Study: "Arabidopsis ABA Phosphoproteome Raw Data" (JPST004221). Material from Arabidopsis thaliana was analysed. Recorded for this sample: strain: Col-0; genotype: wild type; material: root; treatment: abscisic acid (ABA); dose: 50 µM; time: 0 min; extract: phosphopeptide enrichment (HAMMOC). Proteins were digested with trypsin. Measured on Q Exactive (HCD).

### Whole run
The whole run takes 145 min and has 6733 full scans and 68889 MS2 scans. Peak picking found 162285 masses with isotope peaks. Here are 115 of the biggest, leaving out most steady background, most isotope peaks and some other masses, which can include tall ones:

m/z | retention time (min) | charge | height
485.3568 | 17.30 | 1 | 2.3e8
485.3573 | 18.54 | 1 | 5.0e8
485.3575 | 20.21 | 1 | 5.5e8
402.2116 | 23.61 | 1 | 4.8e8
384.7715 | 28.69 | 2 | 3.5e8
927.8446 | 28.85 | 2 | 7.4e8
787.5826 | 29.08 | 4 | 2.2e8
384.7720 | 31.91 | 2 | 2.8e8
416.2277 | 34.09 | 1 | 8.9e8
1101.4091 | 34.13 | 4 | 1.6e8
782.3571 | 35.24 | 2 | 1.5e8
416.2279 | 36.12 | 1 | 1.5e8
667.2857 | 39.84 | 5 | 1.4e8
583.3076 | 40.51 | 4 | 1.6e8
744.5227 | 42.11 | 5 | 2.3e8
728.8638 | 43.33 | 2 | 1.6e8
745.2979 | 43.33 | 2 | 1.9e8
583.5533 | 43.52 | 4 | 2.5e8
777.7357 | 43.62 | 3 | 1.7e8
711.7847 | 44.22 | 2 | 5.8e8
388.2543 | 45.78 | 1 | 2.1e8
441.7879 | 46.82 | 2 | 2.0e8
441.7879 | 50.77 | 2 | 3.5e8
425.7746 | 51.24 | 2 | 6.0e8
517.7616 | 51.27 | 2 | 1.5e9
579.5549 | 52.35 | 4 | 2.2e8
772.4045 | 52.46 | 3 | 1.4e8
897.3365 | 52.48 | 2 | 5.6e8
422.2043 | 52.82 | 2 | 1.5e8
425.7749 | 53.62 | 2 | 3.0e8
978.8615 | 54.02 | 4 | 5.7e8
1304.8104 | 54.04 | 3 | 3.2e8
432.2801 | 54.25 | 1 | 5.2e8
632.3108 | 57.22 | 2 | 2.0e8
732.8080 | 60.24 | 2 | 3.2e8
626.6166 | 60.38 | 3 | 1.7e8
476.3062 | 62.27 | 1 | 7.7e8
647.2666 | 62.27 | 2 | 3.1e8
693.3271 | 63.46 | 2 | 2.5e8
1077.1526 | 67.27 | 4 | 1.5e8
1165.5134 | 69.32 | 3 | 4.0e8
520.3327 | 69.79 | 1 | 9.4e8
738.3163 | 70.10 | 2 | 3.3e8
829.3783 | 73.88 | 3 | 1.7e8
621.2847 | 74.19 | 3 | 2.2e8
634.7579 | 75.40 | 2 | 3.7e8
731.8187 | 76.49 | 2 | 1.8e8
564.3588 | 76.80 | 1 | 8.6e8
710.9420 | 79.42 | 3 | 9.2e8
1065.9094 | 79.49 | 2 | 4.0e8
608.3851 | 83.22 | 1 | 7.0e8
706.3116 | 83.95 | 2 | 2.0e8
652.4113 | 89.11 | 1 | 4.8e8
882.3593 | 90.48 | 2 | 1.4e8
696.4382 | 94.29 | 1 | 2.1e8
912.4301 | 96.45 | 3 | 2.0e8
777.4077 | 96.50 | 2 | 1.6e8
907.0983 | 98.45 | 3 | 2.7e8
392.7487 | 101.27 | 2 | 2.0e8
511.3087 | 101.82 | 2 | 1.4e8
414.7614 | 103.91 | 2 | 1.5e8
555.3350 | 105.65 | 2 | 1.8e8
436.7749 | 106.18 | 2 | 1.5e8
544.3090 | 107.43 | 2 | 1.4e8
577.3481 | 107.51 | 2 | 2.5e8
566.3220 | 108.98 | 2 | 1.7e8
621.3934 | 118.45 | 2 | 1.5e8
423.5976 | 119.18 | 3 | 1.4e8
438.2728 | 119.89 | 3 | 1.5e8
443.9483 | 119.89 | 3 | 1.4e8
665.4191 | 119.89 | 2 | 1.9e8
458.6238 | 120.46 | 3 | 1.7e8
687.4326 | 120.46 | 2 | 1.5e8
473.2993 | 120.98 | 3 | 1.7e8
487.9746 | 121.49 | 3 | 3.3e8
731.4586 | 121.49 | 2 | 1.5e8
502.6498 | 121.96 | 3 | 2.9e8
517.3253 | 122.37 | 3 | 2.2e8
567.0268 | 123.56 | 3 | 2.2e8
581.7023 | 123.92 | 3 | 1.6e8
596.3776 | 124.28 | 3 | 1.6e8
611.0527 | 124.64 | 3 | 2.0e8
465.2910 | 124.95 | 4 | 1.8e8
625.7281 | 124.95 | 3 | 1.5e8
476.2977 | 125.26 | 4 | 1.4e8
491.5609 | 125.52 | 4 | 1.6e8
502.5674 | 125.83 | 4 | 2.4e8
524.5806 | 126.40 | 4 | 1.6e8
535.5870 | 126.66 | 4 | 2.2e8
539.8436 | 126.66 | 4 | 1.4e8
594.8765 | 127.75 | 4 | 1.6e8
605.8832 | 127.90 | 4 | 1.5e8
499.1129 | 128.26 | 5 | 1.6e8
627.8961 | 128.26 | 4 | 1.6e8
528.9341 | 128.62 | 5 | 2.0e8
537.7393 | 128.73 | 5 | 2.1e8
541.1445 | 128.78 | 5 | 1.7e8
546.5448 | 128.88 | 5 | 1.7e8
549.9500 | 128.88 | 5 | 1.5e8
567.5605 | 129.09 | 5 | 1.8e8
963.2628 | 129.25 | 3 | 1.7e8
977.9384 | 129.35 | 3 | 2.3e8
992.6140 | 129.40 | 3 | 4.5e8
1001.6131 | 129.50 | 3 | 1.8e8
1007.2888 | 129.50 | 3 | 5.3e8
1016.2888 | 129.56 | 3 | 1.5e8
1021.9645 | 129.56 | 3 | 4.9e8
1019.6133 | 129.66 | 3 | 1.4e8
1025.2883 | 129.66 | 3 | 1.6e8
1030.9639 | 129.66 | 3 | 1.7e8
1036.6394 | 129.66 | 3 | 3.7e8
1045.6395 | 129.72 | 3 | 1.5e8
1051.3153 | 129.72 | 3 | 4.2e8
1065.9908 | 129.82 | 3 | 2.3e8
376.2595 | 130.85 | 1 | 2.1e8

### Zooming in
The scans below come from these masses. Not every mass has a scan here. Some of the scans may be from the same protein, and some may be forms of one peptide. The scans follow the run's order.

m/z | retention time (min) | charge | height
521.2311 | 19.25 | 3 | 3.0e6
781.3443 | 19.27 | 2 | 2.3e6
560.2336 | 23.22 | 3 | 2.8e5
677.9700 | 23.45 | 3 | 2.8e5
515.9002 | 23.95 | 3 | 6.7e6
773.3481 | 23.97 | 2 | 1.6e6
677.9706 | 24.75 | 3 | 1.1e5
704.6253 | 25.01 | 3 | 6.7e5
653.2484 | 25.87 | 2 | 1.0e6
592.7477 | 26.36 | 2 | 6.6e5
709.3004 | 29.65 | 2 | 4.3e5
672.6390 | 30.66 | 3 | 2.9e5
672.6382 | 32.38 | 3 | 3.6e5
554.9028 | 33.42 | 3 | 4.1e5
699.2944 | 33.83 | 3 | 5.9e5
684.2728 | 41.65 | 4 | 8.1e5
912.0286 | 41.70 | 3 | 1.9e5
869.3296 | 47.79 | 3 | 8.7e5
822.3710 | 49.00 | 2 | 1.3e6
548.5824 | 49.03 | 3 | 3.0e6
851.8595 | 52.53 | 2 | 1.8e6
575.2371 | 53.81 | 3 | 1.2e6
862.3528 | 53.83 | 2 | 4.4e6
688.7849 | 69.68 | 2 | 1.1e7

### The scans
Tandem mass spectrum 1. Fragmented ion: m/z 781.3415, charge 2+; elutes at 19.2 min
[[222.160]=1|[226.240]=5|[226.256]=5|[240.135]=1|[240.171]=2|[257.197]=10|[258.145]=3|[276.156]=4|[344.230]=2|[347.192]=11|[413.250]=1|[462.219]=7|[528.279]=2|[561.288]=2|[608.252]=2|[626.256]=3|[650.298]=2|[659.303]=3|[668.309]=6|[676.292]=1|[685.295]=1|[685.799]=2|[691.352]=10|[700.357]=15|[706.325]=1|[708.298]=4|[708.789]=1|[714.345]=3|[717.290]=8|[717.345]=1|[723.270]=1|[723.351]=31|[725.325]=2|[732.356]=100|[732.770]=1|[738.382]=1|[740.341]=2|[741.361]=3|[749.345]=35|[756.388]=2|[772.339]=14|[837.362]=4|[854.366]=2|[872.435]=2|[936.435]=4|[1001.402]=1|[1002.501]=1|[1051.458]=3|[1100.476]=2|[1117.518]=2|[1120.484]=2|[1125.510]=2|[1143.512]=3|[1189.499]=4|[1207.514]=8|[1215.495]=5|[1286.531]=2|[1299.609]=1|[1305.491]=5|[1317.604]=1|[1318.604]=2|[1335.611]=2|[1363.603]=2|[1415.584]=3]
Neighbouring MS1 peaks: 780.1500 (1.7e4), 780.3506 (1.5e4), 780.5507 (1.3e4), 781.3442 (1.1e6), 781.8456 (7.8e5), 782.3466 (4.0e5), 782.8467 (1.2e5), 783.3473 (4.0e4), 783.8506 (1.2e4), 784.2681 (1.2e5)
Peak identities:
276.16: y2
347.19: y3
462.22: y4
561.29: y5
837.36: y7
936.44: y8
1051.46: y9
1305.49: y11
257.20: b2
344.23: b3
626.26: b5
725.33: b6
854.37: b7
1001.40: b8
1100.48: b9
1215.50: b10
608.25: b10²⁺
1286.53: b11
1415.58: b12
708.30: b12²⁺
258.15: y2-H2O
872.44: y8-CH4SO
1120.48: y10-H3PO4
1207.51: y11-H3PO4
1335.61: y12-H3PO4
668.31: y12-H3PO4²⁺
708.79: y12-NH3²⁺
240.17: b2-NH3
413.25: b4-H3PO4
528.28: b5-H3PO4
756.39: b7-H3PO4
1002.50: b9-H3PO4
1117.52: b10-H3PO4
1317.60: b12-H3PO4
659.30: b12-H3PO4²⁺
732.36: precursor-H3PO4²⁺
749.35: precursor-CH4SO²⁺
772.34: precursor-H2O²⁺
1318.60: b12-H3PO4 M+1
Top hit: KKSS[Phospho]DVEM[Oxidation]VDAEK 0.95
From: Nucleolin 1 (NUCL1, Q9FVQ1)

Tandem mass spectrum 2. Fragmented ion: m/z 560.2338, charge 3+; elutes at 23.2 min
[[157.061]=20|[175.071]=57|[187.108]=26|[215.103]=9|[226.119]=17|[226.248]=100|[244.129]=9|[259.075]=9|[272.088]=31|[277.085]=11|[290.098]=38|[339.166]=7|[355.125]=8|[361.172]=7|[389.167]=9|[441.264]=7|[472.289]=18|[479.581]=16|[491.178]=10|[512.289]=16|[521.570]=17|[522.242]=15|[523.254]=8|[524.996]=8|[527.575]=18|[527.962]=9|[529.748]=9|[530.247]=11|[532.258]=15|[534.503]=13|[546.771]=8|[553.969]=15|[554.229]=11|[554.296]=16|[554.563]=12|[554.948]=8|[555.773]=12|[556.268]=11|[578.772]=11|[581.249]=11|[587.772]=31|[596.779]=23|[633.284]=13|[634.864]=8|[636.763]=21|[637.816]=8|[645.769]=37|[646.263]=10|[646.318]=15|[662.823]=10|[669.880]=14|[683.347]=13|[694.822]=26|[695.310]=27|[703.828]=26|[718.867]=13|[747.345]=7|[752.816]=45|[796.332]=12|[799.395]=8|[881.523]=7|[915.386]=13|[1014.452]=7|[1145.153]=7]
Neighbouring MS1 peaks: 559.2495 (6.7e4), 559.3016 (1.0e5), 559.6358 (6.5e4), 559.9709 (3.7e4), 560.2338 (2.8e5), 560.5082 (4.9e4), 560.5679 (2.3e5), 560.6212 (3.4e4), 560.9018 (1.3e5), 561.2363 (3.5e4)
Peak identities:
915.39: y8
1014.45: y9
581.25: y10²⁺
645.77: y11²⁺
695.31: y12²⁺
752.82: y13²⁺
796.33: y14²⁺
175.07: b2
290.10: b3
389.17: b4
532.26: y10-H3PO4²⁺
596.78: y11-H3PO4²⁺
636.76: y11-H2O²⁺
646.32: y12-H3PO4²⁺
703.83: y13-H3PO4²⁺
747.35: y14-H3PO4²⁺
157.06: b2-H2O
272.09: b3-H2O
361.17: a4
527.58: precursor-H3PO4³⁺
554.23: precursor-H2O³⁺
554.56: precursor-NH3³⁺
187.11: DV-CO internal
215.10: DV internal
259.08: EM[Oxidation]-H2O internal
277.09: EM[Oxidation] internal
491.18: DVEM[Oxidation] internal
Top hit: SSDVEM[Oxidation]VDAEKS[Phospho]SAK 0.65; SSDVEM[Oxidation]VDAEKSS[Phospho]AK 0.35
From: Nucleolin 1 (NUCL1, Q9FVQ1)

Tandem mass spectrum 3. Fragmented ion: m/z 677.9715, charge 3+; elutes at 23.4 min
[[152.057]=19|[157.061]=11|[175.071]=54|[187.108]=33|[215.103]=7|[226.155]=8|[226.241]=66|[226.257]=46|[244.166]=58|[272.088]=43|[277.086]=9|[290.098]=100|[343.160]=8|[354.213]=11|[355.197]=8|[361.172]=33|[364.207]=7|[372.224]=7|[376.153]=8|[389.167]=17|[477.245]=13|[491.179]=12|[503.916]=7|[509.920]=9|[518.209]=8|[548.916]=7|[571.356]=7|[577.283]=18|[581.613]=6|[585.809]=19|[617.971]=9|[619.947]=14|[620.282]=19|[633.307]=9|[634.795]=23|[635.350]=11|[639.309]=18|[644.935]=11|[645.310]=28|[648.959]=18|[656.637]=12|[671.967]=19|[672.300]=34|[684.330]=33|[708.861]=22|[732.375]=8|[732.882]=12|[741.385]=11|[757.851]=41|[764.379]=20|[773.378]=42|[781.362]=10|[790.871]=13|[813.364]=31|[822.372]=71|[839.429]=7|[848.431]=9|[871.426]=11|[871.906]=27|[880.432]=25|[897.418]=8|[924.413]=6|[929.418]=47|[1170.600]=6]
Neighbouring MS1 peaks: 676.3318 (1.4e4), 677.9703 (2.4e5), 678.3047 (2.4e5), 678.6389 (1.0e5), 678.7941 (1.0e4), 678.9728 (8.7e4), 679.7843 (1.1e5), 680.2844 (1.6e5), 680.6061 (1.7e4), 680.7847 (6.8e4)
Peak identities:
244.17: y2
372.22: y3
571.36: y5
477.25: y8²⁺
577.28: y10²⁺
634.80: y11²⁺
684.33: y12²⁺
757.85: y13²⁺
822.37: y14²⁺
871.91: y15²⁺
929.42: y16²⁺
619.95: y16³⁺
648.96: y17³⁺
175.07: b2
290.10: b3
389.17: b4
518.21: b5
226.16: y2-H2O
354.21: y3-H2O
355.20: y3-NH3
364.21: y7-H3PO4²⁺
585.81: y11-H3PO4²⁺
708.86: y13-H3PO4²⁺
773.38: y14-H3PO4²⁺
813.36: y14-H2O²⁺
880.43: y16-H3PO4²⁺
897.42: y16-CH4SO²⁺
157.06: b2-H2O
272.09: b3-H2O
361.17: a4
645.31: precursor-H3PO4³⁺
656.64: precursor-CH4SO³⁺
671.97: precursor-H2O³⁺
672.30: precursor-NH3³⁺
187.11: DV-CO internal
215.10: DV internal
277.09: EM[Oxidation] internal
376.15: VEM[Oxidation] internal
491.18: DVEM[Oxidation] internal
620.28: y16³⁺ M+1
Top hit: SSDVEM[Oxidation]VDAEKS[Phospho]SAKQPK 0.60; SSDVEM[Oxidation]VDAEKSS[Phospho]AKQPK 0.40
From: Nucleolin 1 (NUCL1, Q9FVQ1)

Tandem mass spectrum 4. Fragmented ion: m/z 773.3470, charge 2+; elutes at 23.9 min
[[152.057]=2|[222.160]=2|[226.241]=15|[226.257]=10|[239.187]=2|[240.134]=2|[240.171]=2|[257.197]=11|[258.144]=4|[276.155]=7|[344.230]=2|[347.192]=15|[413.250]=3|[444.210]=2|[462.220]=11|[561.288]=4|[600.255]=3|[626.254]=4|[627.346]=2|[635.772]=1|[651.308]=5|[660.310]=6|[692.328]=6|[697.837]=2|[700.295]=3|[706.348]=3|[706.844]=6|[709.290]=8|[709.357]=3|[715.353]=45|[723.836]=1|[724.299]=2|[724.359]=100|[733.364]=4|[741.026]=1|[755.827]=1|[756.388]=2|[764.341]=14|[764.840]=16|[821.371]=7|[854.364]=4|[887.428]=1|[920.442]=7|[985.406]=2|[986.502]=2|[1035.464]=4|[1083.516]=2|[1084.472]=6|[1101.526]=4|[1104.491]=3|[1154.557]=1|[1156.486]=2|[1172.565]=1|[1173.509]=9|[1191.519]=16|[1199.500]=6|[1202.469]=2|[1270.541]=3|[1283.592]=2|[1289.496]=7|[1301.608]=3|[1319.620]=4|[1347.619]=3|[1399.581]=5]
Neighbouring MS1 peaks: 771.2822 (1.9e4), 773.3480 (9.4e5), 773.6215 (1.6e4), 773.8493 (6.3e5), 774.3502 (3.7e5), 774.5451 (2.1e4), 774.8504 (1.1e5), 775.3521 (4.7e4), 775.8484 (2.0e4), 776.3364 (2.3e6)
Against scan 1, the neutral mass is about 15.99 Da lighter. The peaks in common include that scan's b2, b3, b5, b7, y2, y3, y4 and y5. Moved by the same mass, divided by the ion's charge: that scan's b8 to 985.41, b9 to 1084.47, b10 to 1199.50, b10²⁺ to 600.26, b11 to 1270.54.
Peak identities:
276.16: y2
347.19: y3
462.22: y4
561.29: y5
692.33: y6
821.37: y7
920.44: y8
1035.46: y9
1202.47: y10
1289.50: y11
257.20: b2
344.23: b3
626.25: b5
854.36: b7
985.41: b8
1084.47: b9
1199.50: b10
600.26: b10²⁺
1270.54: b11
635.77: b11²⁺
1399.58: b12
700.30: b12²⁺
258.14: y2-H2O
444.21: y4-H2O
1104.49: y10-H3PO4
1191.52: y11-H3PO4
1319.62: y12-H3PO4
660.31: y12-H3PO4²⁺
239.19: b2-H2O
240.17: b2-NH3
413.25: b4-H3PO4
627.35: b6-H3PO4
756.39: b7-H3PO4
887.43: b8-H3PO4
986.50: b9-H3PO4
1101.53: b10-H3PO4
1172.57: b11-H3PO4
1301.61: b12-H3PO4
651.31: b12-H3PO4²⁺
724.36: precursor-H3PO4²⁺
764.34: precursor-H2O²⁺
764.84: precursor-NH3²⁺
Top hit: KKSS[Phospho]DVEMVDAEK 0.98
From: Nucleolin 1 (NUCL1, Q9FVQ1)

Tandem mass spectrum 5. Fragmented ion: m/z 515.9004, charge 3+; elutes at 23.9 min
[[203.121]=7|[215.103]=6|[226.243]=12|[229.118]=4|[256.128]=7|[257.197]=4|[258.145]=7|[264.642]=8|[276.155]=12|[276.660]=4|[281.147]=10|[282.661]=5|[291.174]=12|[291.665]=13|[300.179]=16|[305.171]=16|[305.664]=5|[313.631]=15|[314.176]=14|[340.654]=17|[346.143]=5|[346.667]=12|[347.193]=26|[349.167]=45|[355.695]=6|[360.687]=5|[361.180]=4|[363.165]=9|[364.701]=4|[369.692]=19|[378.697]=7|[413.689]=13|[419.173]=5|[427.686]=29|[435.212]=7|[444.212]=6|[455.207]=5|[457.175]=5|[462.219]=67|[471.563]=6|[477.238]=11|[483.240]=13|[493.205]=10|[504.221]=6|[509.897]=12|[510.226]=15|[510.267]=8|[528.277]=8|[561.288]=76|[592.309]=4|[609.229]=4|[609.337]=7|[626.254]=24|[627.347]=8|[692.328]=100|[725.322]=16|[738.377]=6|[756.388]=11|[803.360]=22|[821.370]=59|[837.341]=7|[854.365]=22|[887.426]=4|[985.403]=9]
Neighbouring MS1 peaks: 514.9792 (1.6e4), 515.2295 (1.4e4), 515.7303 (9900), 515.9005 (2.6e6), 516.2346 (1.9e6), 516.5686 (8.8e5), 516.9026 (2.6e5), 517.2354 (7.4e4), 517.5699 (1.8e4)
Same neutral mass as scan 4, at another charge and at about the same time. A modification may sit on another residue here, which would move the fragments between the two sites. Shared peaks include scan 4's b7, b8, y2, y3, y4, y5, y6 and y7.
Peak identities:
276.16: y2
347.19: y3
462.22: y4
561.29: y5
281.15: y5²⁺
692.33: y6
346.67: y6²⁺
821.37: y7
257.20: b2
626.25: b5
313.63: b5²⁺
725.32: b6
363.17: b6²⁺
854.37: b7
427.69: b7²⁺
985.40: b8
493.21: b8²⁺
258.15: y2-H2O
444.21: y4-H2O
803.36: y7-H2O
528.28: b5-H3PO4
609.23: b5-NH3
264.64: b5-H3PO4²⁺
627.35: b6-H3PO4
314.18: b6-H3PO4²⁺
756.39: b7-H3PO4
837.34: b7-NH3
378.70: b7-H3PO4²⁺
419.17: b7-NH3²⁺
887.43: b8-H3PO4
483.24: precursor-H3PO4³⁺
509.90: precursor-H2O³⁺
510.23: precursor-NH3³⁺
215.10: DV internal
229.12: VE internal
346.14: MVD internal
Top hit: KKS[Phospho]SDVEMVDAEK 0.60; KKSS[Phospho]DVEMVDAEK 0.35
From: Nucleolin 1 (NUCL1, Q9FVQ1)

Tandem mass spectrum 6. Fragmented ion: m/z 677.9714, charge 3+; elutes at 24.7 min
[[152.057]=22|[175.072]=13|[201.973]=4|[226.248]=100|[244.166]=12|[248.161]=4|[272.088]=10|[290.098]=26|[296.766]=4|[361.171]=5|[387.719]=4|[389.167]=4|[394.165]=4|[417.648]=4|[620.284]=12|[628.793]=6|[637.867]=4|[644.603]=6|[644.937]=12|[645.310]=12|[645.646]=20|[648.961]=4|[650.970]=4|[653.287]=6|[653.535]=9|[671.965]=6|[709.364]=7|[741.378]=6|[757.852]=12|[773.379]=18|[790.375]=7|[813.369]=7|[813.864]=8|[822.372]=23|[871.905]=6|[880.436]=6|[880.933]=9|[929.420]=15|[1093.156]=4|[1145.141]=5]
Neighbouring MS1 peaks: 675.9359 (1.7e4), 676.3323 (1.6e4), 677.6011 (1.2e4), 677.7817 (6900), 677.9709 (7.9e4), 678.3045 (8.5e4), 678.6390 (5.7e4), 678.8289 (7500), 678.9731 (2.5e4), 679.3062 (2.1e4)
Peak identities:
244.17: y2
757.85: y13²⁺
822.37: y14²⁺
871.91: y15²⁺
929.42: y16²⁺
648.96: y17³⁺
175.07: b2
290.10: b3
389.17: b4
773.38: y14-H3PO4²⁺
790.38: y14-CH4SO²⁺
813.37: y14-H2O²⁺
813.86: y14-NH3²⁺
880.44: y16-H3PO4²⁺
272.09: b3-H2O
361.17: a4
645.31: precursor-H3PO4³⁺
671.97: precursor-H2O³⁺
645.65: precursor-H3PO4³⁺ M+1
880.93: y16-H3PO4²⁺ M+1
Top hit: SSDVEM[Oxidation]VDAEKS[Phospho]SAKQPK 0.45; SSDVEM[Oxidation]VDAEKSS[Phospho]AKQPK 0.45
From: Nucleolin 1 (NUCL1, Q9FVQ1)

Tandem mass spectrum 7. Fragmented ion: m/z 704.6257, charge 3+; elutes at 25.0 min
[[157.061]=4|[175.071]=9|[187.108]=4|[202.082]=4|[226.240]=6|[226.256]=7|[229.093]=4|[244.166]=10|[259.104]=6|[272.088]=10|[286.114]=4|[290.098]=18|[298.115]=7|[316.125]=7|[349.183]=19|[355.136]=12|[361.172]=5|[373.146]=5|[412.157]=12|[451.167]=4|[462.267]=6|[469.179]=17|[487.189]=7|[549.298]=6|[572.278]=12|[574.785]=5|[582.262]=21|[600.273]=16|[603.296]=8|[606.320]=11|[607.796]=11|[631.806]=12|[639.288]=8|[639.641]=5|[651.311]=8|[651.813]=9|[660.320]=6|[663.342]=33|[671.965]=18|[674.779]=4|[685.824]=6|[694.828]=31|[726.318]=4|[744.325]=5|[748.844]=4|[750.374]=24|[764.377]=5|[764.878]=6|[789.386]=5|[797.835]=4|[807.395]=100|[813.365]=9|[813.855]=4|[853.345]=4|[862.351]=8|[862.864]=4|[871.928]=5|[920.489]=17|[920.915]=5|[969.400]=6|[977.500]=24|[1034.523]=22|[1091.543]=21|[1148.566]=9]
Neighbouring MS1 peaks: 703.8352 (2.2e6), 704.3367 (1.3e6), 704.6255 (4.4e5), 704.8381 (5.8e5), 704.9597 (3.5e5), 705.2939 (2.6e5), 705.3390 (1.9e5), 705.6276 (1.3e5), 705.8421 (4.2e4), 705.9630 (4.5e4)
Peak identities:
244.17: y2
674.78: y11²⁺
797.84: y13²⁺
862.35: y14²⁺
969.40: y16²⁺
175.07: b2
290.10: b3
361.17: y6-NH3²⁺
748.84: y13-H3PO4²⁺
813.37: y14-H3PO4²⁺
853.35: y14-H2O²⁺
157.06: b2-H2O
272.09: b3-H2O
671.97: precursor-H3PO4³⁺
Top hit: SSDVEM[Oxidation]VDAEKS[Phospho]S[Phospho]AKQPK 0.90
From: Nucleolin 1 (NUCL1, Q9FVQ1)

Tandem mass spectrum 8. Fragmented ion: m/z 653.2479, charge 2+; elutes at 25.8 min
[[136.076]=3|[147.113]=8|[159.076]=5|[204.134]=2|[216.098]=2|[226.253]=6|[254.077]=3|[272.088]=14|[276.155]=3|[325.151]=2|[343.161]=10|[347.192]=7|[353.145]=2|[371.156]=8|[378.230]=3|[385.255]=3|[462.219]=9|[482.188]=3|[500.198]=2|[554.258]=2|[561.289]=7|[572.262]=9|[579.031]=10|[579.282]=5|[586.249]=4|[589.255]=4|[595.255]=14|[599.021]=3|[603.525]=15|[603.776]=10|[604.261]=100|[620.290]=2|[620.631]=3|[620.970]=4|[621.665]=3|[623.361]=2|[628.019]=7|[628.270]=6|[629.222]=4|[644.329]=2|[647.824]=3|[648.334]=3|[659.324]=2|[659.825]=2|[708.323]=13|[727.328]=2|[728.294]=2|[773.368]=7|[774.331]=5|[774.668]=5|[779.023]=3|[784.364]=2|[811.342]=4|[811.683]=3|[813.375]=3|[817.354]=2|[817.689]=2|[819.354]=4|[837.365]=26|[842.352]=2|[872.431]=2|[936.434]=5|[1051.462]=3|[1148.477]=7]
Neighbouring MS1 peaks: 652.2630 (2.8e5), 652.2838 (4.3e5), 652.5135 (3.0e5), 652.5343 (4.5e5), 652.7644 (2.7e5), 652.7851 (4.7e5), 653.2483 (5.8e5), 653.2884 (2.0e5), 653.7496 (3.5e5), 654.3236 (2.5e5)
Compared with scan 1, the neutral mass is about 256.19 Da lighter. The peaks in common include scan 1's y2, y3, y4, y5, y7, y8 and y9.
Peak identities:
147.11: y1
276.16: y2
347.19: y3
462.22: y4
561.29: y5
708.32: y6
837.37: y7
936.43: y8
1051.46: y9
644.33: y6-CH4SO
773.37: y7-CH4SO
819.35: y7-H2O
872.43: y8-CH4SO
272.09: b3-H3PO4
371.16: b4-H3PO4
500.20: b5-H3PO4
604.26: precursor-H3PO4²⁺
Top hit: SS[Phospho]DVEM[Oxidation]VDAEK 0.55; S[Phospho]SDVEM[Oxidation]VDAEK 0.45
From: Nucleolin 1 (NUCL1, Q9FVQ1)

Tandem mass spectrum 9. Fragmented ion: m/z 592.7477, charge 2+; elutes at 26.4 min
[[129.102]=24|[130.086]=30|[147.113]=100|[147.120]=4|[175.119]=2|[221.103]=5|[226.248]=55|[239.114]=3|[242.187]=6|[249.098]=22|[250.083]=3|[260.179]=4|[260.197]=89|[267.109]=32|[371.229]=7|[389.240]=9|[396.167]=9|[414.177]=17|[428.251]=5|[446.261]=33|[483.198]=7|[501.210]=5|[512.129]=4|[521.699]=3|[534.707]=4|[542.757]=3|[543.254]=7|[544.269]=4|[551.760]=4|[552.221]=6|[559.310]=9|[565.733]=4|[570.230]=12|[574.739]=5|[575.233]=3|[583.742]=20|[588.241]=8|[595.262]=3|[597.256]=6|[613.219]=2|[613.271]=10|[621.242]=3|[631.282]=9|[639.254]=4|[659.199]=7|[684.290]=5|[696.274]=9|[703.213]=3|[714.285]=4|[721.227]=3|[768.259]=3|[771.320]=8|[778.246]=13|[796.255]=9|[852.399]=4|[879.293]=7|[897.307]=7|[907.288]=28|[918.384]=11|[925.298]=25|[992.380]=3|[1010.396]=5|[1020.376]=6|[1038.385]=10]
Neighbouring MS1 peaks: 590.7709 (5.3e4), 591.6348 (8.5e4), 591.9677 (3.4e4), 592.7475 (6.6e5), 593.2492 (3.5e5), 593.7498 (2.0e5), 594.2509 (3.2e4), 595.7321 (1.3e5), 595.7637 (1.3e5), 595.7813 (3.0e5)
Peak identities:
147.11: y1
260.20: y2
389.24: y3
446.26: y4
597.26: y5
684.29: y6
771.32: y7
918.38: y8
267.11: b2
414.18: b3
501.21: b4
588.24: b5
796.26: b7
925.30: b8
1038.39: b9
129.10: y1-H2O
130.09: y1-NH3
242.19: y2-H2O
371.23: y3-H2O
428.25: y4-H2O
249.10: b2-H2O
396.17: b3-H2O
483.20: b4-H2O
570.23: b5-H2O
721.23: b6-H2O
778.25: b7-H2O
907.29: b8-H2O
1020.38: b9-H2O
239.11: a2
768.26: a7
897.31: a8
1010.40: a9
583.74: precursor-H2O²⁺
Top hit: EHFSSC[Trioxidation]GEIK 0.90
From: Nucleolin 1 (NUCL1, Q9FVQ1)

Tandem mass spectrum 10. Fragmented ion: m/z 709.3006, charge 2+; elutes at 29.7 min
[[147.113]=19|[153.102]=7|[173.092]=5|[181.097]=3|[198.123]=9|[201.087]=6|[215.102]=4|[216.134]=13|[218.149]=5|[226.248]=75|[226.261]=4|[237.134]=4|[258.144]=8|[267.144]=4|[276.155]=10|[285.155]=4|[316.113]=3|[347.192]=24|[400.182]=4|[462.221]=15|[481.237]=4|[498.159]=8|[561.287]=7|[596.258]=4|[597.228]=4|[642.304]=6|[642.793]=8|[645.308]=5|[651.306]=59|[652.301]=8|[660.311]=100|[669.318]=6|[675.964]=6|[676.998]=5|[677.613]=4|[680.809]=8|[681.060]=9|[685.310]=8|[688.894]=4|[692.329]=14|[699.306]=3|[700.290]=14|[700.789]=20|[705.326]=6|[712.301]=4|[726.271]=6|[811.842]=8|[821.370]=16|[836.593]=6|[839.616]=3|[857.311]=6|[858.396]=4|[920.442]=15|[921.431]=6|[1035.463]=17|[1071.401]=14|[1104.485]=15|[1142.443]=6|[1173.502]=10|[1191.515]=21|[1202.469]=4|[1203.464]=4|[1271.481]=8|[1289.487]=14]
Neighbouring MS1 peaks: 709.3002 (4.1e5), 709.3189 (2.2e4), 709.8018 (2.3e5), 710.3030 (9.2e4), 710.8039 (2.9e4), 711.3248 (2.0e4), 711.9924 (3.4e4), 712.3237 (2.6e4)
Relative to scan 4, the neutral mass is about 128.09 Da lighter. Recurring here: scan 4's y4, y5, y6, y7, y8, y9, y10 and y11. Moved by the same mass: that scan's b3 to 216.13 (b2 here), b5 to 498.16 (b4 here), b7 to 726.27 (b6 here), b8 to 857.31 (b7 here), b10 to 1071.40 (b9 here).
Peak identities:
147.11: y1
276.16: y2
347.19: y3
462.22: y4
561.29: y5
692.33: y6
821.37: y7
920.44: y8
1035.46: y9
1202.47: y10
1289.49: y11
216.13: b2
498.16: b4
597.23: b5
726.27: b6
857.31: b7
1071.40: b9
1142.44: b10
1271.48: b11
258.14: y2-H2O
1104.49: y10-H3PO4
1191.52: y11-H3PO4
596.26: y11-H3PO4²⁺
198.12: b2-H2O
285.16: b3-H3PO4
400.18: b4-H3PO4
858.40: b8-H3PO4
1173.50: b11-H3PO4
660.31: precursor-H3PO4²⁺
700.29: precursor-H2O²⁺
700.79: precursor-NH3²⁺
173.09: AE-CO internal
201.09: AE internal
215.10: DV internal
316.11: DAE internal
1203.46: y10 M+1
Top hit: KSS[Phospho]DVEMVDAEK 0.98
From: Nucleolin 1 (NUCL1, Q9FVQ1)

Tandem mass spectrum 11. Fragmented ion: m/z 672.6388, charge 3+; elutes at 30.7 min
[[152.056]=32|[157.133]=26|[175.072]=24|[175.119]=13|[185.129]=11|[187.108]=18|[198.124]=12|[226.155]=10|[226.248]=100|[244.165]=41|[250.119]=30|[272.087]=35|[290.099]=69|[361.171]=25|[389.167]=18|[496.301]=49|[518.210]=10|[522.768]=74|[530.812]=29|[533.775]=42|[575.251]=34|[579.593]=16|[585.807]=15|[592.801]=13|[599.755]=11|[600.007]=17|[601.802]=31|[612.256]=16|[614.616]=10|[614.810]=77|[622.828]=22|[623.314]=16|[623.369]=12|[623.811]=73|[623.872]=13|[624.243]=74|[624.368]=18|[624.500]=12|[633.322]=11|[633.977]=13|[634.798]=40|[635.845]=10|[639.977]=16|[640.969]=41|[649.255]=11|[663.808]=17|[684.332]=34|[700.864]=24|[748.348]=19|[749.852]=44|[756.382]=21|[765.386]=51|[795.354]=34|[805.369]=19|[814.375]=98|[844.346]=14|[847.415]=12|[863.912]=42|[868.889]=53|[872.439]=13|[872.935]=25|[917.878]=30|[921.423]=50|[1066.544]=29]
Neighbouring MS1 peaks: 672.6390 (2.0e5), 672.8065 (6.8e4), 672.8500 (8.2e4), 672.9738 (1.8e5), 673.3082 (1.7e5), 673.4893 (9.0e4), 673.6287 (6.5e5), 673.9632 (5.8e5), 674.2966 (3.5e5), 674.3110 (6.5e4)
Relative to scan 7, this peptide measures about 95.96 Da lighter. The peaks in common include scan 7's b2, b3 and y2. Shifted by that mass, divided by the ion's charge: that scan's y13²⁺ to 749.85, y14²⁺ to 814.38, y16²⁺ to 921.42.
Peak identities:
244.17: y2
634.80: y11²⁺
684.33: y12²⁺
749.85: y13²⁺
814.38: y14²⁺
863.91: y15²⁺
921.42: y16²⁺
614.62: y16³⁺
175.07: b2
290.10: b3
389.17: b4
518.21: b5
649.26: b6
226.16: y2-H2O
585.81: y11-H3PO4²⁺
700.86: y13-H3PO4²⁺
765.39: y14-H3PO4²⁺
805.37: y14-H2O²⁺
872.44: y16-H3PO4²⁺
272.09: b3-H2O
361.17: a4
639.98: precursor-H3PO4³⁺
872.94: y16-H3PO4²⁺ M+1
Top hit: SSDVEMVDAEKS[Phospho]SAKQPK 0.55; SSDVEMVDAEKSS[Phospho]AKQPK 0.35
From: Nucleolin 1 (NUCL1, Q9FVQ1)

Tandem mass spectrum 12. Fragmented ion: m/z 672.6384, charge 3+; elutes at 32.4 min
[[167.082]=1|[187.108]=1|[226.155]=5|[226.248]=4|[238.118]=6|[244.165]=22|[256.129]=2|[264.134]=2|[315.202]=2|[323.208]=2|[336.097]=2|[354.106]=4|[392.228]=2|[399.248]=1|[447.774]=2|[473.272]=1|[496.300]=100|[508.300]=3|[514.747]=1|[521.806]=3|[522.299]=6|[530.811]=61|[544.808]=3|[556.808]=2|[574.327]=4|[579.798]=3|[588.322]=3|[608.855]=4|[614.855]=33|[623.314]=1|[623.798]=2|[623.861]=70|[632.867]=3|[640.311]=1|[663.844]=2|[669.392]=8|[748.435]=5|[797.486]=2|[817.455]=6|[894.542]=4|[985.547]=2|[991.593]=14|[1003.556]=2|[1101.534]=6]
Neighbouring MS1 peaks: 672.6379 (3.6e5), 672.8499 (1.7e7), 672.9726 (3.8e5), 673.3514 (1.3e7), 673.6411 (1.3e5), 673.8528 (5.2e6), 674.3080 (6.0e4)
Peak identities:
244.17: y2
226.16: y2-H2O
985.55: y9-NH3
Top hit: S[Phospho]SDVEMVDAEKSSAKQPK 0.20; SSDVEMVDAEKSS[Phospho]AKQPK 0.15; SSDVEMVDAEKS[Phospho]SAKQPK 0.15; SS[Phospho]DVEMVDAEKSSAKQPK 0.10
From: Nucleolin 1 (NUCL1, Q9FVQ1), if the peptide is right

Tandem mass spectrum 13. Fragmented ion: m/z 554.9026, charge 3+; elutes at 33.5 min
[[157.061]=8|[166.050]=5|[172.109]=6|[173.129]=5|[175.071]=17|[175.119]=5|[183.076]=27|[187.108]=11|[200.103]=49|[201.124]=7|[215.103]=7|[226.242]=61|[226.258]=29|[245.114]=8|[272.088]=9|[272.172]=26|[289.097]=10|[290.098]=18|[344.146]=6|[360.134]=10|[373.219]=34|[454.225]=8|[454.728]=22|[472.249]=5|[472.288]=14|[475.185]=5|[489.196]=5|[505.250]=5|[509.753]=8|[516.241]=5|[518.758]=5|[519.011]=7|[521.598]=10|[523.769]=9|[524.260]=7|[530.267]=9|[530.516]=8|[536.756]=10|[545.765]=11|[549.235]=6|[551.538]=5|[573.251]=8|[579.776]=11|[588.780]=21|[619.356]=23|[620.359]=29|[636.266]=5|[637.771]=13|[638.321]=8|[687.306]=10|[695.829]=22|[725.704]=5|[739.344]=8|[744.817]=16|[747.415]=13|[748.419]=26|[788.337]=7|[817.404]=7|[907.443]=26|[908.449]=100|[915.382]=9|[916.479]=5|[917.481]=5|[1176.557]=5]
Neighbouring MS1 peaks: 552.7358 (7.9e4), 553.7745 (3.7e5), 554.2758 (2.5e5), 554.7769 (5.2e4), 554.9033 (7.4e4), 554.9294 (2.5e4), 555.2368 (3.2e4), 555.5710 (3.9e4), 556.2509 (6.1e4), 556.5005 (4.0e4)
Relative to scan 7, this peptide measures about 449.17 Da lighter. The peaks in common include scan 7's b2 and b3. Shifted by that mass, divided by the ion's charge: scan 7's y13²⁺ to 573.25 (y10²⁺ here), y14²⁺ to 637.77 (y11²⁺ here), y16²⁺ to 744.82 (y13²⁺ here).
Peak identities:
915.38: y8
573.25: y10²⁺
637.77: y11²⁺
687.31: y12²⁺
744.82: y13²⁺
788.34: y14²⁺
175.07: b2
290.10: b3
201.12: y2-NH3
817.40: y8-H3PO4
916.48: y9-H3PO4
524.26: y10-H3PO4²⁺
1176.56: y11-H3PO4
588.78: y11-H3PO4²⁺
638.32: y12-H3PO4²⁺
695.83: y13-H3PO4²⁺
739.34: y14-H3PO4²⁺
157.06: b2-H2O
272.09: b3-H2O
344.15: DVE internal
475.19: DVEM internal
917.48: y9-H3PO4 M+1
Top hit: SSDVEMVDAEKS[Phospho]SAK 0.60; SSDVEMVDAEKSS[Phospho]AK 0.35
From: Nucleolin 1 (NUCL1, Q9FVQ1)
Likely also present: AQC[Carbamidomethyl]QFVTPR (2+, m/z 553.77): y1 175.12, b2 200.10, y2 272.17, b3 360.13, y3 373.22, y4 472.29, y5 619.36, y6 747.42, y7 907.44

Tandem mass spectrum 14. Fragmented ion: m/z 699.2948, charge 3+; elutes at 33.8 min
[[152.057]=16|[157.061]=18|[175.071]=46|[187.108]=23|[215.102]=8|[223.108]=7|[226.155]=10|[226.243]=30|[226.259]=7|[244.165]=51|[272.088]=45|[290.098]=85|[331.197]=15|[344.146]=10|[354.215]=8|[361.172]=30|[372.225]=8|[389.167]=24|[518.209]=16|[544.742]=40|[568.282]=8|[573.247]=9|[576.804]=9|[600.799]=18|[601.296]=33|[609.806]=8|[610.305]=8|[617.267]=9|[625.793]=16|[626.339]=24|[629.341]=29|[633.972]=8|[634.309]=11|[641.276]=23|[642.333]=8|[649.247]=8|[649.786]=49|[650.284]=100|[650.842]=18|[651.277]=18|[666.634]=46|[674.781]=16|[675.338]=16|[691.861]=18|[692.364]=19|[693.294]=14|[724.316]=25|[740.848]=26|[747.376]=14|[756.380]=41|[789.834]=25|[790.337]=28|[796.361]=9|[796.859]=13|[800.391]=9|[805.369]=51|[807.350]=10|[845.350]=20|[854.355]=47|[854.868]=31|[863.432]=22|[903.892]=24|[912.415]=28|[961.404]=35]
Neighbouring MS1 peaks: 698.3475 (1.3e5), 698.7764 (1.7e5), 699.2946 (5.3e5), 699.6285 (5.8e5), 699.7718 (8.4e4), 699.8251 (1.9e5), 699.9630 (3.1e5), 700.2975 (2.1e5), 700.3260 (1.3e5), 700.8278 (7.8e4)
Compared with scan 7, the neutral mass is about 15.99 Da lighter. The peaks in common include that scan's b2, b3, y2 and y11²⁺. Shifted by that mass, divided by the ion's charge: scan 7's y13²⁺ to 789.83, y14²⁺ to 854.36, y16²⁺ to 961.40.
Peak identities:
244.17: y2
372.23: y3
617.27: y10²⁺
674.78: y11²⁺
724.32: y12²⁺
789.83: y13²⁺
854.36: y14²⁺
903.89: y15²⁺
961.40: y16²⁺
641.28: y16³⁺
175.07: b2
290.10: b3
389.17: b4
518.21: b5
649.25: b6
226.16: y2-H2O
354.22: y3-H2O
568.28: y10-H3PO4²⁺
625.79: y11-H3PO4²⁺
740.85: y13-H3PO4²⁺
805.37: y14-H3PO4²⁺
912.42: y16-H3PO4²⁺
157.06: b2-H2O
272.09: b3-H2O
361.17: a4
666.63: precursor-H3PO4³⁺
693.29: precursor-H2O³⁺
187.11: DV-CO internal
215.10: DV internal
344.15: DVE internal
790.34: y13²⁺ M+1
Top hit: SSDVEMVDAEKS[Phospho]S[Phospho]AKQPK 0.99
From: Nucleolin 1 (NUCL1, Q9FVQ1)

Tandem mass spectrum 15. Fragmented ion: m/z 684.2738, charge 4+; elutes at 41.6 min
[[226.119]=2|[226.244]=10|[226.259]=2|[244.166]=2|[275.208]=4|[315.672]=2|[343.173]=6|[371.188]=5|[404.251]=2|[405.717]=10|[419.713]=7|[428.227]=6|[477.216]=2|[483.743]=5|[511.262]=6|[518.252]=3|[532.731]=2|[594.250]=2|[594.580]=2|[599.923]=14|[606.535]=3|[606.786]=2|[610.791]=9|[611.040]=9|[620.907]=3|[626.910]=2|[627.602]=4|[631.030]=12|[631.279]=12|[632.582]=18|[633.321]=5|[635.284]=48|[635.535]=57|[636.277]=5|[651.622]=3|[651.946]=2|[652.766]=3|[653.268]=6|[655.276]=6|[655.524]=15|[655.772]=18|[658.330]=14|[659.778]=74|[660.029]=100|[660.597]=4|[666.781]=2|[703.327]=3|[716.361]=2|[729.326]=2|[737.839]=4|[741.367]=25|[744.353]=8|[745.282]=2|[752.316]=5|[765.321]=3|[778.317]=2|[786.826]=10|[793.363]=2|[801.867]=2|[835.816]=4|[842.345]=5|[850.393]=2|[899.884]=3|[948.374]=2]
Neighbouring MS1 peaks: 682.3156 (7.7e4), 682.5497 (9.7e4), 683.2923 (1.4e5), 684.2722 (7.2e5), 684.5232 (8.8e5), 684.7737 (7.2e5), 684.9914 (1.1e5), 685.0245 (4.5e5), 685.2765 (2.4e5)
Peak identities:
275.21: y2
404.25: y3
633.32: y6
666.78: y12²⁺
752.32: y14²⁺
835.82: y15²⁺
948.37: y17²⁺
632.58: y17³⁺
343.17: b3
511.26: b5
658.33: b6
532.73: b9²⁺
703.33: y14-H3PO4²⁺
786.83: y15-H3PO4²⁺
741.37: b7-H3PO4
371.19: b7-H3PO4²⁺
419.71: b8-H3PO4²⁺
483.74: b9-H3PO4²⁺
659.78: precursor-H3PO4⁴⁺
660.03: precursor-H3PO4⁴⁺ M+1
Top hit: GERPAFT[Phospho]PQS[Phospho]GNFRS[Phospho]GGDGGDEKK 0.90
From: Nucleolin 1 (NUCL1, Q9FVQ1)

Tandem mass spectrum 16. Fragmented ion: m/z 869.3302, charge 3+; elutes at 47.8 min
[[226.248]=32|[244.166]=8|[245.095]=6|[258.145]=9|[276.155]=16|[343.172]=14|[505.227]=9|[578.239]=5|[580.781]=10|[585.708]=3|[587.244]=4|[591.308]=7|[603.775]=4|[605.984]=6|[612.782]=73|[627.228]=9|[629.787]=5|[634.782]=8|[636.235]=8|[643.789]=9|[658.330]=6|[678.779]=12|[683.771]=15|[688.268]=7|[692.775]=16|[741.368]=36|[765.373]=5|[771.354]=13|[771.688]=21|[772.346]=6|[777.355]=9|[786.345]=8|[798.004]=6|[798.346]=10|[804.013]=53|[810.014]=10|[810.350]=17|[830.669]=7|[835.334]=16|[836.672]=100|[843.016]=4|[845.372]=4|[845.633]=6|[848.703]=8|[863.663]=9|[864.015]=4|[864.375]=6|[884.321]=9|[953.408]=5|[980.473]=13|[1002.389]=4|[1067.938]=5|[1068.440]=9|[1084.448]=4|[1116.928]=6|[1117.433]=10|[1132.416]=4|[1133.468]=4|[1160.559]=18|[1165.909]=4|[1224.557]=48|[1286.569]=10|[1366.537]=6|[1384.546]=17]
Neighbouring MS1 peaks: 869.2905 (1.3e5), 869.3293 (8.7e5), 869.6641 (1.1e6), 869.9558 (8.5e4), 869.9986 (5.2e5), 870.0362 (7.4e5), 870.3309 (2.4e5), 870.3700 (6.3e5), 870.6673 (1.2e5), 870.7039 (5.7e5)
Relative to scan 15, the neutral mass is about 128.10 Da lighter. The peaks in common include that scan's b3 and b6. Moved by the same mass, divided by the ion's charge: that scan's y3 to 276.16 (y2 here), y6 to 505.23 (y5 here), y14²⁺ to 688.27 (y13²⁺ here), y17²⁺ to 884.32 (y16²⁺ here).
Peak identities:
276.16: y2
505.23: y5
688.27: y13²⁺
884.32: y16²⁺
1132.42: y20²⁺
343.17: b3
658.33: b6
1165.91: b21²⁺
258.15: y2-H2O
835.33: y16-H3PO4²⁺
741.37: b7-H3PO4
1133.47: b10-H3PO4
636.24: b11-NH3²⁺
1002.39: b18-H3PO4²⁺
1116.93: b21-H3PO4²⁺
836.67: precursor-H3PO4³⁺
863.66: precursor-NH3³⁺
1117.43: b21-H3PO4²⁺ M+1
Top hit: GERPAFT[Phospho]PQS[Phospho]GNFRS[Phospho]GGDGGDEK 0.90
From: Nucleolin 1 (NUCL1, Q9FVQ1)

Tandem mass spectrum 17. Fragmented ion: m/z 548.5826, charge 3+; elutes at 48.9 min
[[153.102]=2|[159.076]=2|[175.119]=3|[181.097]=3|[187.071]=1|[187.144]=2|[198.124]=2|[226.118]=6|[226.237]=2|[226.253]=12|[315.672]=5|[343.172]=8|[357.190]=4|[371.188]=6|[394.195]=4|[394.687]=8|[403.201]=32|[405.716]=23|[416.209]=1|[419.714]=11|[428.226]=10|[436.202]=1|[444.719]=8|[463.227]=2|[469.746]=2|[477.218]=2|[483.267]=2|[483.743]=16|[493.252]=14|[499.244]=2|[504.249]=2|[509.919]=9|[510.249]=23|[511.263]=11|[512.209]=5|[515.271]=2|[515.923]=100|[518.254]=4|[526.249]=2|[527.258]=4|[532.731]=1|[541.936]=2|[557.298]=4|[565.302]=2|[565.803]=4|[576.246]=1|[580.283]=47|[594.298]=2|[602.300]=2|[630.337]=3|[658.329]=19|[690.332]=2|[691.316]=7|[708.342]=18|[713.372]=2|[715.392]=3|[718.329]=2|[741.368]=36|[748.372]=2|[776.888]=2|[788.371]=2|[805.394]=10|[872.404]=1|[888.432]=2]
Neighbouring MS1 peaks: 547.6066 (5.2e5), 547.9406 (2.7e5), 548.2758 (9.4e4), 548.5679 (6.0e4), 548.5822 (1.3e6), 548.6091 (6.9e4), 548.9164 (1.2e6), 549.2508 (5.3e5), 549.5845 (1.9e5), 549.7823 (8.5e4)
Against scan 16, this peptide measures about 962.24 Da lighter. The peaks in common include scan 16's b3 and b6. Moved by the same mass, divided by the ion's charge: scan 16's y16²⁺ to 403.20 (y7²⁺ here).
Peak identities:
175.12: y1
493.25: y4
580.28: y5
708.34: y6
805.39: y7
403.20: y7²⁺
187.07: b2
343.17: b3
511.26: b5
658.33: b6
532.73: b9²⁺
576.25: b10²⁺
690.33: y6-H2O
691.32: y6-NH3
788.37: y7-NH3
394.20: y7-H2O²⁺
394.69: y7-NH3²⁺
888.43: y8-H3PO4
444.72: y8-H3PO4²⁺
518.25: y9-H3PO4²⁺
602.30: y11-H3PO4²⁺
741.37: b7-H3PO4
371.19: b7-H3PO4²⁺
419.71: b8-H3PO4²⁺
483.74: b9-H3PO4²⁺
527.26: b10-H3PO4²⁺
159.08: a2
483.27: a5
630.34: a6
515.92: precursor-H3PO4³⁺
198.12: PQ-CO internal
226.12: PQ internal
Top hit: GERPAFT[Phospho]PQSGNFR 0.99
From: Nucleolin 1 (NUCL1, Q9FVQ1)

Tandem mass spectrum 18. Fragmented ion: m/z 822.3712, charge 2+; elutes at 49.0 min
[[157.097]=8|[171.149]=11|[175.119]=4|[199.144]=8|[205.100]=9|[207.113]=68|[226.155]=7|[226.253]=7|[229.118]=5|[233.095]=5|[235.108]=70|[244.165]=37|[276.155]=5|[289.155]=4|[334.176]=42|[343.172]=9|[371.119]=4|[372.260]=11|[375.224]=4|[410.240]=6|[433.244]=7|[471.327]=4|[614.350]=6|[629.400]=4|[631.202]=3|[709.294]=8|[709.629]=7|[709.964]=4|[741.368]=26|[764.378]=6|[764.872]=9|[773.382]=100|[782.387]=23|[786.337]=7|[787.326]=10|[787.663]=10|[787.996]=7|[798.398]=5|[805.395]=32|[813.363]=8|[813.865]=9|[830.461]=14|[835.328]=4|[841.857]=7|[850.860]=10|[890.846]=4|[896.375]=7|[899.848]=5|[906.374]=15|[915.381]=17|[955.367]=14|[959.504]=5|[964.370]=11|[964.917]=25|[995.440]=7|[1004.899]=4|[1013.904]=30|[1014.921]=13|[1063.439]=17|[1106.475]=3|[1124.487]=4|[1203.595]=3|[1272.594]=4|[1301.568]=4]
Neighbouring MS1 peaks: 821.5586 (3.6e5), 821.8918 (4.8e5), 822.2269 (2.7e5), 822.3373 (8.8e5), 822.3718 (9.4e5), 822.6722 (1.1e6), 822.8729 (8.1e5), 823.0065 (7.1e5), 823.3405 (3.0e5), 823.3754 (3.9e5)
Same neutral mass as scan 17, in a different charge state and at about the same time. Shared peaks include scan 17's b3, y1 and y7.
Peak identities:
175.12: y1
805.40: y7
1301.57: y11
343.17: b3
1203.60: y11-H3PO4
741.37: b7-H3PO4
773.38: precursor-H3PO4²⁺
813.36: precursor-H2O²⁺
813.87: precursor-NH3²⁺
Top hit: GERPAFT[Phospho]PQSGNFR 0.60
From: Nucleolin 1 (NUCL1, Q9FVQ1), if the peptide is right

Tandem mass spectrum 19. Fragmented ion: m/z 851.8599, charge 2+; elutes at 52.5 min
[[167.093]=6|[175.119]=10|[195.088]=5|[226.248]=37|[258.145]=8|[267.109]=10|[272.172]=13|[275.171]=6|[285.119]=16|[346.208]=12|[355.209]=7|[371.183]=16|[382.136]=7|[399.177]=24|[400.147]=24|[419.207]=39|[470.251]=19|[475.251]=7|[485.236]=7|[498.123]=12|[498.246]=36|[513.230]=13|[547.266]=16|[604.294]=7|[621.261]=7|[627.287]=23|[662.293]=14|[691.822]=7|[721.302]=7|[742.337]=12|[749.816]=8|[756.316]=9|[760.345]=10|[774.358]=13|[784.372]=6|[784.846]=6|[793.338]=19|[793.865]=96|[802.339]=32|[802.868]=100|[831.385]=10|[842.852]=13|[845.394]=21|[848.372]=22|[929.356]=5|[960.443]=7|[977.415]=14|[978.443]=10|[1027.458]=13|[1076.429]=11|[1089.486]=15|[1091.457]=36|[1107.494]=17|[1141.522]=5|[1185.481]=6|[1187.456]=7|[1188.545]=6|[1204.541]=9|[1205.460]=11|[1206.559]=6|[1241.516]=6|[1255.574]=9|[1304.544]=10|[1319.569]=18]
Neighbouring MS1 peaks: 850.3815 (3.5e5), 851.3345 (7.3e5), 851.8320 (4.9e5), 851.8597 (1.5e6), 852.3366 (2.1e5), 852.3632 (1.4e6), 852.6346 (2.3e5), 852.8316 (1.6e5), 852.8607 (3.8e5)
Peak identities:
275.17: y2
346.21: y3
475.25: y4
604.29: y5
929.36: y8
1076.43: y9
1304.54: y11
721.30: y12²⁺
749.82: y13²⁺
399.18: b4
498.25: b5
627.29: b6
774.36: b7
845.39: b8
258.15: y2-NH3
760.35: y7-H3PO4
831.39: y8-H3PO4
1107.49: y10-H3PO4
1187.46: y10-H2O
1206.56: y11-H3PO4
371.18: a4
470.25: a5
802.87: precursor-H3PO4²⁺
842.85: precursor-H2O²⁺
Top hit: GFGHVEFASS[Phospho]EEAQK 0.60; GFGHVEFAS[Phospho]SEEAQK 0.40
From: Nucleolin 1 (NUCL1, Q9FVQ1)

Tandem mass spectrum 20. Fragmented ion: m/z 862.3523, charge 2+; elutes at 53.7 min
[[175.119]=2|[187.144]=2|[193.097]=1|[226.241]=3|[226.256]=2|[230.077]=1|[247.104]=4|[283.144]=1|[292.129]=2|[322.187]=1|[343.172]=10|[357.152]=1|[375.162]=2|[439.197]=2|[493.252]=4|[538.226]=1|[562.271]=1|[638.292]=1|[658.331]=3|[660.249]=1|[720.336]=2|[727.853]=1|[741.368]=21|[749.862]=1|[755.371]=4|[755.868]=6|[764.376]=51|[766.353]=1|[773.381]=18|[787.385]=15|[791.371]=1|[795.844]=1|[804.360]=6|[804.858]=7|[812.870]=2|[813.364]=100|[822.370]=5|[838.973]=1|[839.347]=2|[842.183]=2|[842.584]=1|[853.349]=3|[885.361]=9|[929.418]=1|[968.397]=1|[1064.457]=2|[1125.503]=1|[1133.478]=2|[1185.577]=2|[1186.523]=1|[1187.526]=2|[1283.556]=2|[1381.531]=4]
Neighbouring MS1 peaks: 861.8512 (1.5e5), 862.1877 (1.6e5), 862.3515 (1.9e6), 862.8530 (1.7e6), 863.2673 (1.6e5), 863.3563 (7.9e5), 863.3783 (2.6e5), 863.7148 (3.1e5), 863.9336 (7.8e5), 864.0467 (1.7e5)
Relative to scan 17, the neutral mass is about 79.96 Da heavier. Shared peaks include scan 17's b3, b6, y1 and y4. Shifted by that mass: that scan's y5 to 660.25, y7 to 885.36.
Peak identities:
175.12: y1
322.19: y2
493.25: y4
660.25: y5
885.36: y7
1381.53: y11
343.17: b3
658.33: b6
839.35: b7
1064.46: b9
562.27: y5-H3PO4
787.39: y7-H3PO4
968.40: y8-H3PO4
1283.56: y11-H3PO4
720.34: y12-H3PO4²⁺
741.37: b7-H3PO4
1133.48: b10-H3PO4
813.36: precursor-H3PO4²⁺
853.35: precursor-H2O²⁺
Top hit: GERPAFT[Phospho]PQS[Phospho]GNFR 0.99
From: Nucleolin 1 (NUCL1, Q9FVQ1)

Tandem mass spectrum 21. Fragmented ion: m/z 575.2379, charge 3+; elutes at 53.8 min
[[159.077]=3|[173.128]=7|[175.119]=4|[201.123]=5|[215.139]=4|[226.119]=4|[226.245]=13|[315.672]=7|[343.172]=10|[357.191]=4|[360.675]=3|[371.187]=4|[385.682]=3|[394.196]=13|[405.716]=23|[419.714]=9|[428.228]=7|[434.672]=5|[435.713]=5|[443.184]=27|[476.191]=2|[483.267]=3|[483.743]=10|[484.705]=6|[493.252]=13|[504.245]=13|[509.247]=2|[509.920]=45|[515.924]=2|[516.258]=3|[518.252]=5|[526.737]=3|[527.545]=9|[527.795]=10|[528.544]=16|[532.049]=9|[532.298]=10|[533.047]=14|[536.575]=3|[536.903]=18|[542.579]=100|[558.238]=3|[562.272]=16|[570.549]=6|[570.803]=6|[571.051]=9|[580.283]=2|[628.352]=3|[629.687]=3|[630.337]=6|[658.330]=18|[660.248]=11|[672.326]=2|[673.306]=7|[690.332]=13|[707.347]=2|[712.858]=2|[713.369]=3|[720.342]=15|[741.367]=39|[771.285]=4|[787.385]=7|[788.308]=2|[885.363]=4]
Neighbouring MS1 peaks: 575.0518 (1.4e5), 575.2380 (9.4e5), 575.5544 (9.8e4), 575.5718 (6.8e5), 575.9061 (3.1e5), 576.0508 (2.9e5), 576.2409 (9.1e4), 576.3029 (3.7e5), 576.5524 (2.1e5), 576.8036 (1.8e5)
Same neutral mass as scan 20, at another charge and at about the same time. The peaks in common include scan 20's b3, b6, y1, y4, y5 and y7.
Peak identities:
175.12: y1
493.25: y4
660.25: y5
788.31: y6
885.36: y7
443.18: y7²⁺
343.17: b3
658.33: b6
562.27: y5-H3PO4
690.33: y6-H3PO4
771.29: y6-NH3
787.39: y7-H3PO4
394.20: y7-H3PO4²⁺
434.67: y7-NH3²⁺
484.71: y8-H3PO4²⁺
558.24: y9-H3PO4²⁺
741.37: b7-H3PO4
371.19: b7-H3PO4²⁺
419.71: b8-H3PO4²⁺
483.74: b9-H3PO4²⁺
159.08: a2
630.34: a6
542.58: precursor-H3PO4³⁺
226.12: PQ internal
Top hit: GERPAFT[Phospho]PQS[Phospho]GNFR 0.99
From: Nucleolin 1 (NUCL1, Q9FVQ1)

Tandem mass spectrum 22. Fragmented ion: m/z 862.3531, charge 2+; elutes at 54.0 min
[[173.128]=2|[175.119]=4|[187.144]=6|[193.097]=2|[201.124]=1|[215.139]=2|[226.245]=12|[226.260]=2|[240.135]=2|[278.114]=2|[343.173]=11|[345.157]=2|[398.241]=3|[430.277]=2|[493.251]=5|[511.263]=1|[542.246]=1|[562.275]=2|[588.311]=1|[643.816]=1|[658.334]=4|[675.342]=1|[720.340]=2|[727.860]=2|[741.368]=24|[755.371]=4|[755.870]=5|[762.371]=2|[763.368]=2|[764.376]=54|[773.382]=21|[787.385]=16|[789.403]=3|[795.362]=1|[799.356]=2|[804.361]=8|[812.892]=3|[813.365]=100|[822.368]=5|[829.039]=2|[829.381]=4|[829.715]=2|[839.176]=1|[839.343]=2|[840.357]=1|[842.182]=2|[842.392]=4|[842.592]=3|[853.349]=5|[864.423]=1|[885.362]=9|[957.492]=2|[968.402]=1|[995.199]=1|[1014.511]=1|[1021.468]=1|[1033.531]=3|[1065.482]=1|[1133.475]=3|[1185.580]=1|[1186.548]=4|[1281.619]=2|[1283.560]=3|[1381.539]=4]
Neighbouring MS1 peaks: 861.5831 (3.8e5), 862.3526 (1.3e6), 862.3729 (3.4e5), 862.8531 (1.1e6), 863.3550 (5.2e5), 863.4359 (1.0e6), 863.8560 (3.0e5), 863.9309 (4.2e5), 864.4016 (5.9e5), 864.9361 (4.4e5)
The same neutral mass as scan 21, at another charge and at about the same time. Recurring here: scan 21's b3, b6, y1, y4 and y7.
Peak identities:
175.12: y1
493.25: y4
885.36: y7
1381.54: y11
343.17: b3
511.26: b5
658.33: b6
839.34: b7
562.28: y5-H3PO4
787.39: y7-H3PO4
968.40: y8-H3PO4
1283.56: y11-H3PO4
720.34: y12-H3PO4²⁺
741.37: b7-H3PO4
1133.48: b10-H3PO4
813.37: precursor-H3PO4²⁺
853.35: precursor-H2O²⁺
Top hit: GERPAFT[Phospho]PQS[Phospho]GNFR 0.99
From: Nucleolin 1 (NUCL1, Q9FVQ1)

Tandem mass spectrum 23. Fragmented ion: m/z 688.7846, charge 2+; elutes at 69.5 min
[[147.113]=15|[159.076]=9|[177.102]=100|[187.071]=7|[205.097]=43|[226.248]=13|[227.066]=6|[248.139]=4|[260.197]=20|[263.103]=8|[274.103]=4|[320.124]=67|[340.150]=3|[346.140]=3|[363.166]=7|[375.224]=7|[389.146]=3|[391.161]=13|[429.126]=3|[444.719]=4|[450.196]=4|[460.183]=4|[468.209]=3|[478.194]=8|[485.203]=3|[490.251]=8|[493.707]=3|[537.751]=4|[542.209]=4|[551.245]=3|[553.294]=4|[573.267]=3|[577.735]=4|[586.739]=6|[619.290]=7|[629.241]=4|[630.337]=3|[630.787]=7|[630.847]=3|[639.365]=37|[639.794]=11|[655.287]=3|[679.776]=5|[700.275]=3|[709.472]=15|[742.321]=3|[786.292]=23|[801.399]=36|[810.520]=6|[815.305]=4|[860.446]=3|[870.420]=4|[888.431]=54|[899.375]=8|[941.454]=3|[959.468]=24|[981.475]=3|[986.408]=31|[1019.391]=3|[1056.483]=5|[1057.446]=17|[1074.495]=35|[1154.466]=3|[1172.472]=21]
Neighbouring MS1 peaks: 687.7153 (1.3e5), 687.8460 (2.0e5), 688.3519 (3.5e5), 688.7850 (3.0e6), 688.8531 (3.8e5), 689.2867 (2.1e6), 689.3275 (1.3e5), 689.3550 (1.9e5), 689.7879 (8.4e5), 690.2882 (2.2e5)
Peak identities:
147.11: y1
260.20: y2
375.22: y3
490.25: y4
619.29: y5
786.29: y6
899.38: y7
450.20: y7²⁺
986.41: y8
493.71: y8²⁺
1057.45: y9
1172.47: y10
586.74: y10²⁺
205.10: b2
320.12: b3
391.16: b4
478.19: b5
801.40: y7-H3PO4
888.43: y8-H3PO4
444.72: y8-H3PO4²⁺
959.47: y9-H3PO4
1074.50: y10-H3PO4
1154.47: y10-H2O
537.75: y10-H3PO4²⁺
577.74: y10-H2O²⁺
460.18: b5-H2O
573.27: b6-H2O
1019.39: b10-H3PO4
177.10: a2
363.17: a4
639.79: precursor-H3PO4²⁺
679.78: precursor-H2O²⁺
159.08: AS internal
187.07: DA internal
263.10: FD internal
274.10: DAS internal
Top hit: GFDASLS[Phospho]EDDIK 0.99
From: Nucleolin 1 (NUCL1, Q9FVQ1)

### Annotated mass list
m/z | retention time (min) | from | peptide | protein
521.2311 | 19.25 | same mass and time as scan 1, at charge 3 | KKSS[Phospho]DVEM[Oxidation]VDAEK | NUCL1
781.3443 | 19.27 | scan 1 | KKSS[Phospho]DVEM[Oxidation]VDAEK | NUCL1
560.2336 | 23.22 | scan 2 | SSDVEM[Oxidation]VDAEKS[Phospho]SAK (site uncertain) | NUCL1
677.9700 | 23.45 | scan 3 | SSDVEM[Oxidation]VDAEKS[Phospho]SAKQPK (site uncertain) | NUCL1
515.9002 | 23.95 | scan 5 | KKS[Phospho]SDVEMVDAEK (site uncertain) | NUCL1
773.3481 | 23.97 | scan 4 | KKSS[Phospho]DVEMVDAEK | NUCL1
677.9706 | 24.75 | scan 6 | SSDVEM[Oxidation]VDAEKS[Phospho]SAKQPK (site uncertain) | NUCL1
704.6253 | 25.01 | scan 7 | SSDVEM[Oxidation]VDAEKS[Phospho]S[Phospho]AKQPK | NUCL1
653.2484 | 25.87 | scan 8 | SS[Phospho]DVEM[Oxidation]VDAEK (site uncertain) | NUCL1
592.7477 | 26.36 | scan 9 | EHFSSC[Trioxidation]GEIK | NUCL1
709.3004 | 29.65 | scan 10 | KSS[Phospho]DVEMVDAEK | NUCL1
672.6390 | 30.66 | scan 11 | SSDVEMVDAEKS[Phospho]SAKQPK (site uncertain) | NUCL1
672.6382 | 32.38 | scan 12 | S[Phospho]SDVEMVDAEKSSAKQPK (only a guess) | NUCL1, if the peptide is right
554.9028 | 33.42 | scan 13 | SSDVEMVDAEKS[Phospho]SAK (site uncertain) | NUCL1
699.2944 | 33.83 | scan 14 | SSDVEMVDAEKS[Phospho]S[Phospho]AKQPK | NUCL1
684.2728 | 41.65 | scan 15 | GERPAFT[Phospho]PQS[Phospho]GNFRS[Phospho]GGDGGDEKK | NUCL1
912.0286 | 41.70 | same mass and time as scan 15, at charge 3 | GERPAFT[Phospho]PQS[Phospho]GNFRS[Phospho]GGDGGDEKK | NUCL1
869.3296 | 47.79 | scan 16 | GERPAFT[Phospho]PQS[Phospho]GNFRS[Phospho]GGDGGDEK | NUCL1
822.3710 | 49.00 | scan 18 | GERPAFT[Phospho]PQSGNFR (uncertain) | NUCL1, if the peptide is right
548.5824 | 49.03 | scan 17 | GERPAFT[Phospho]PQSGNFR | NUCL1
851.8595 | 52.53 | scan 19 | GFGHVEFASS[Phospho]EEAQK (site uncertain) | NUCL1
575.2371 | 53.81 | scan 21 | GERPAFT[Phospho]PQS[Phospho]GNFR | NUCL1
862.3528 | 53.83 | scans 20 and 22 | GERPAFT[Phospho]PQS[Phospho]GNFR | NUCL1
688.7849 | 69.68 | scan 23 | GFDASLS[Phospho]EDDIK | NUCL1

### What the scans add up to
- Scans 1, 2, 3, 4, 5, 6, 7, 8, 9, 10, 11, 13, 14, 15, 16, 17, 19, 20, 21, 22 and 23: 11 peptides of Nucleolin 1 (NUCL1, Q9FVQ1). These scans cover residues 267-286, 339-353, 379-402, 407-418 and 423-432 of its 557 residues. Scans 12 and 18 may belong here too.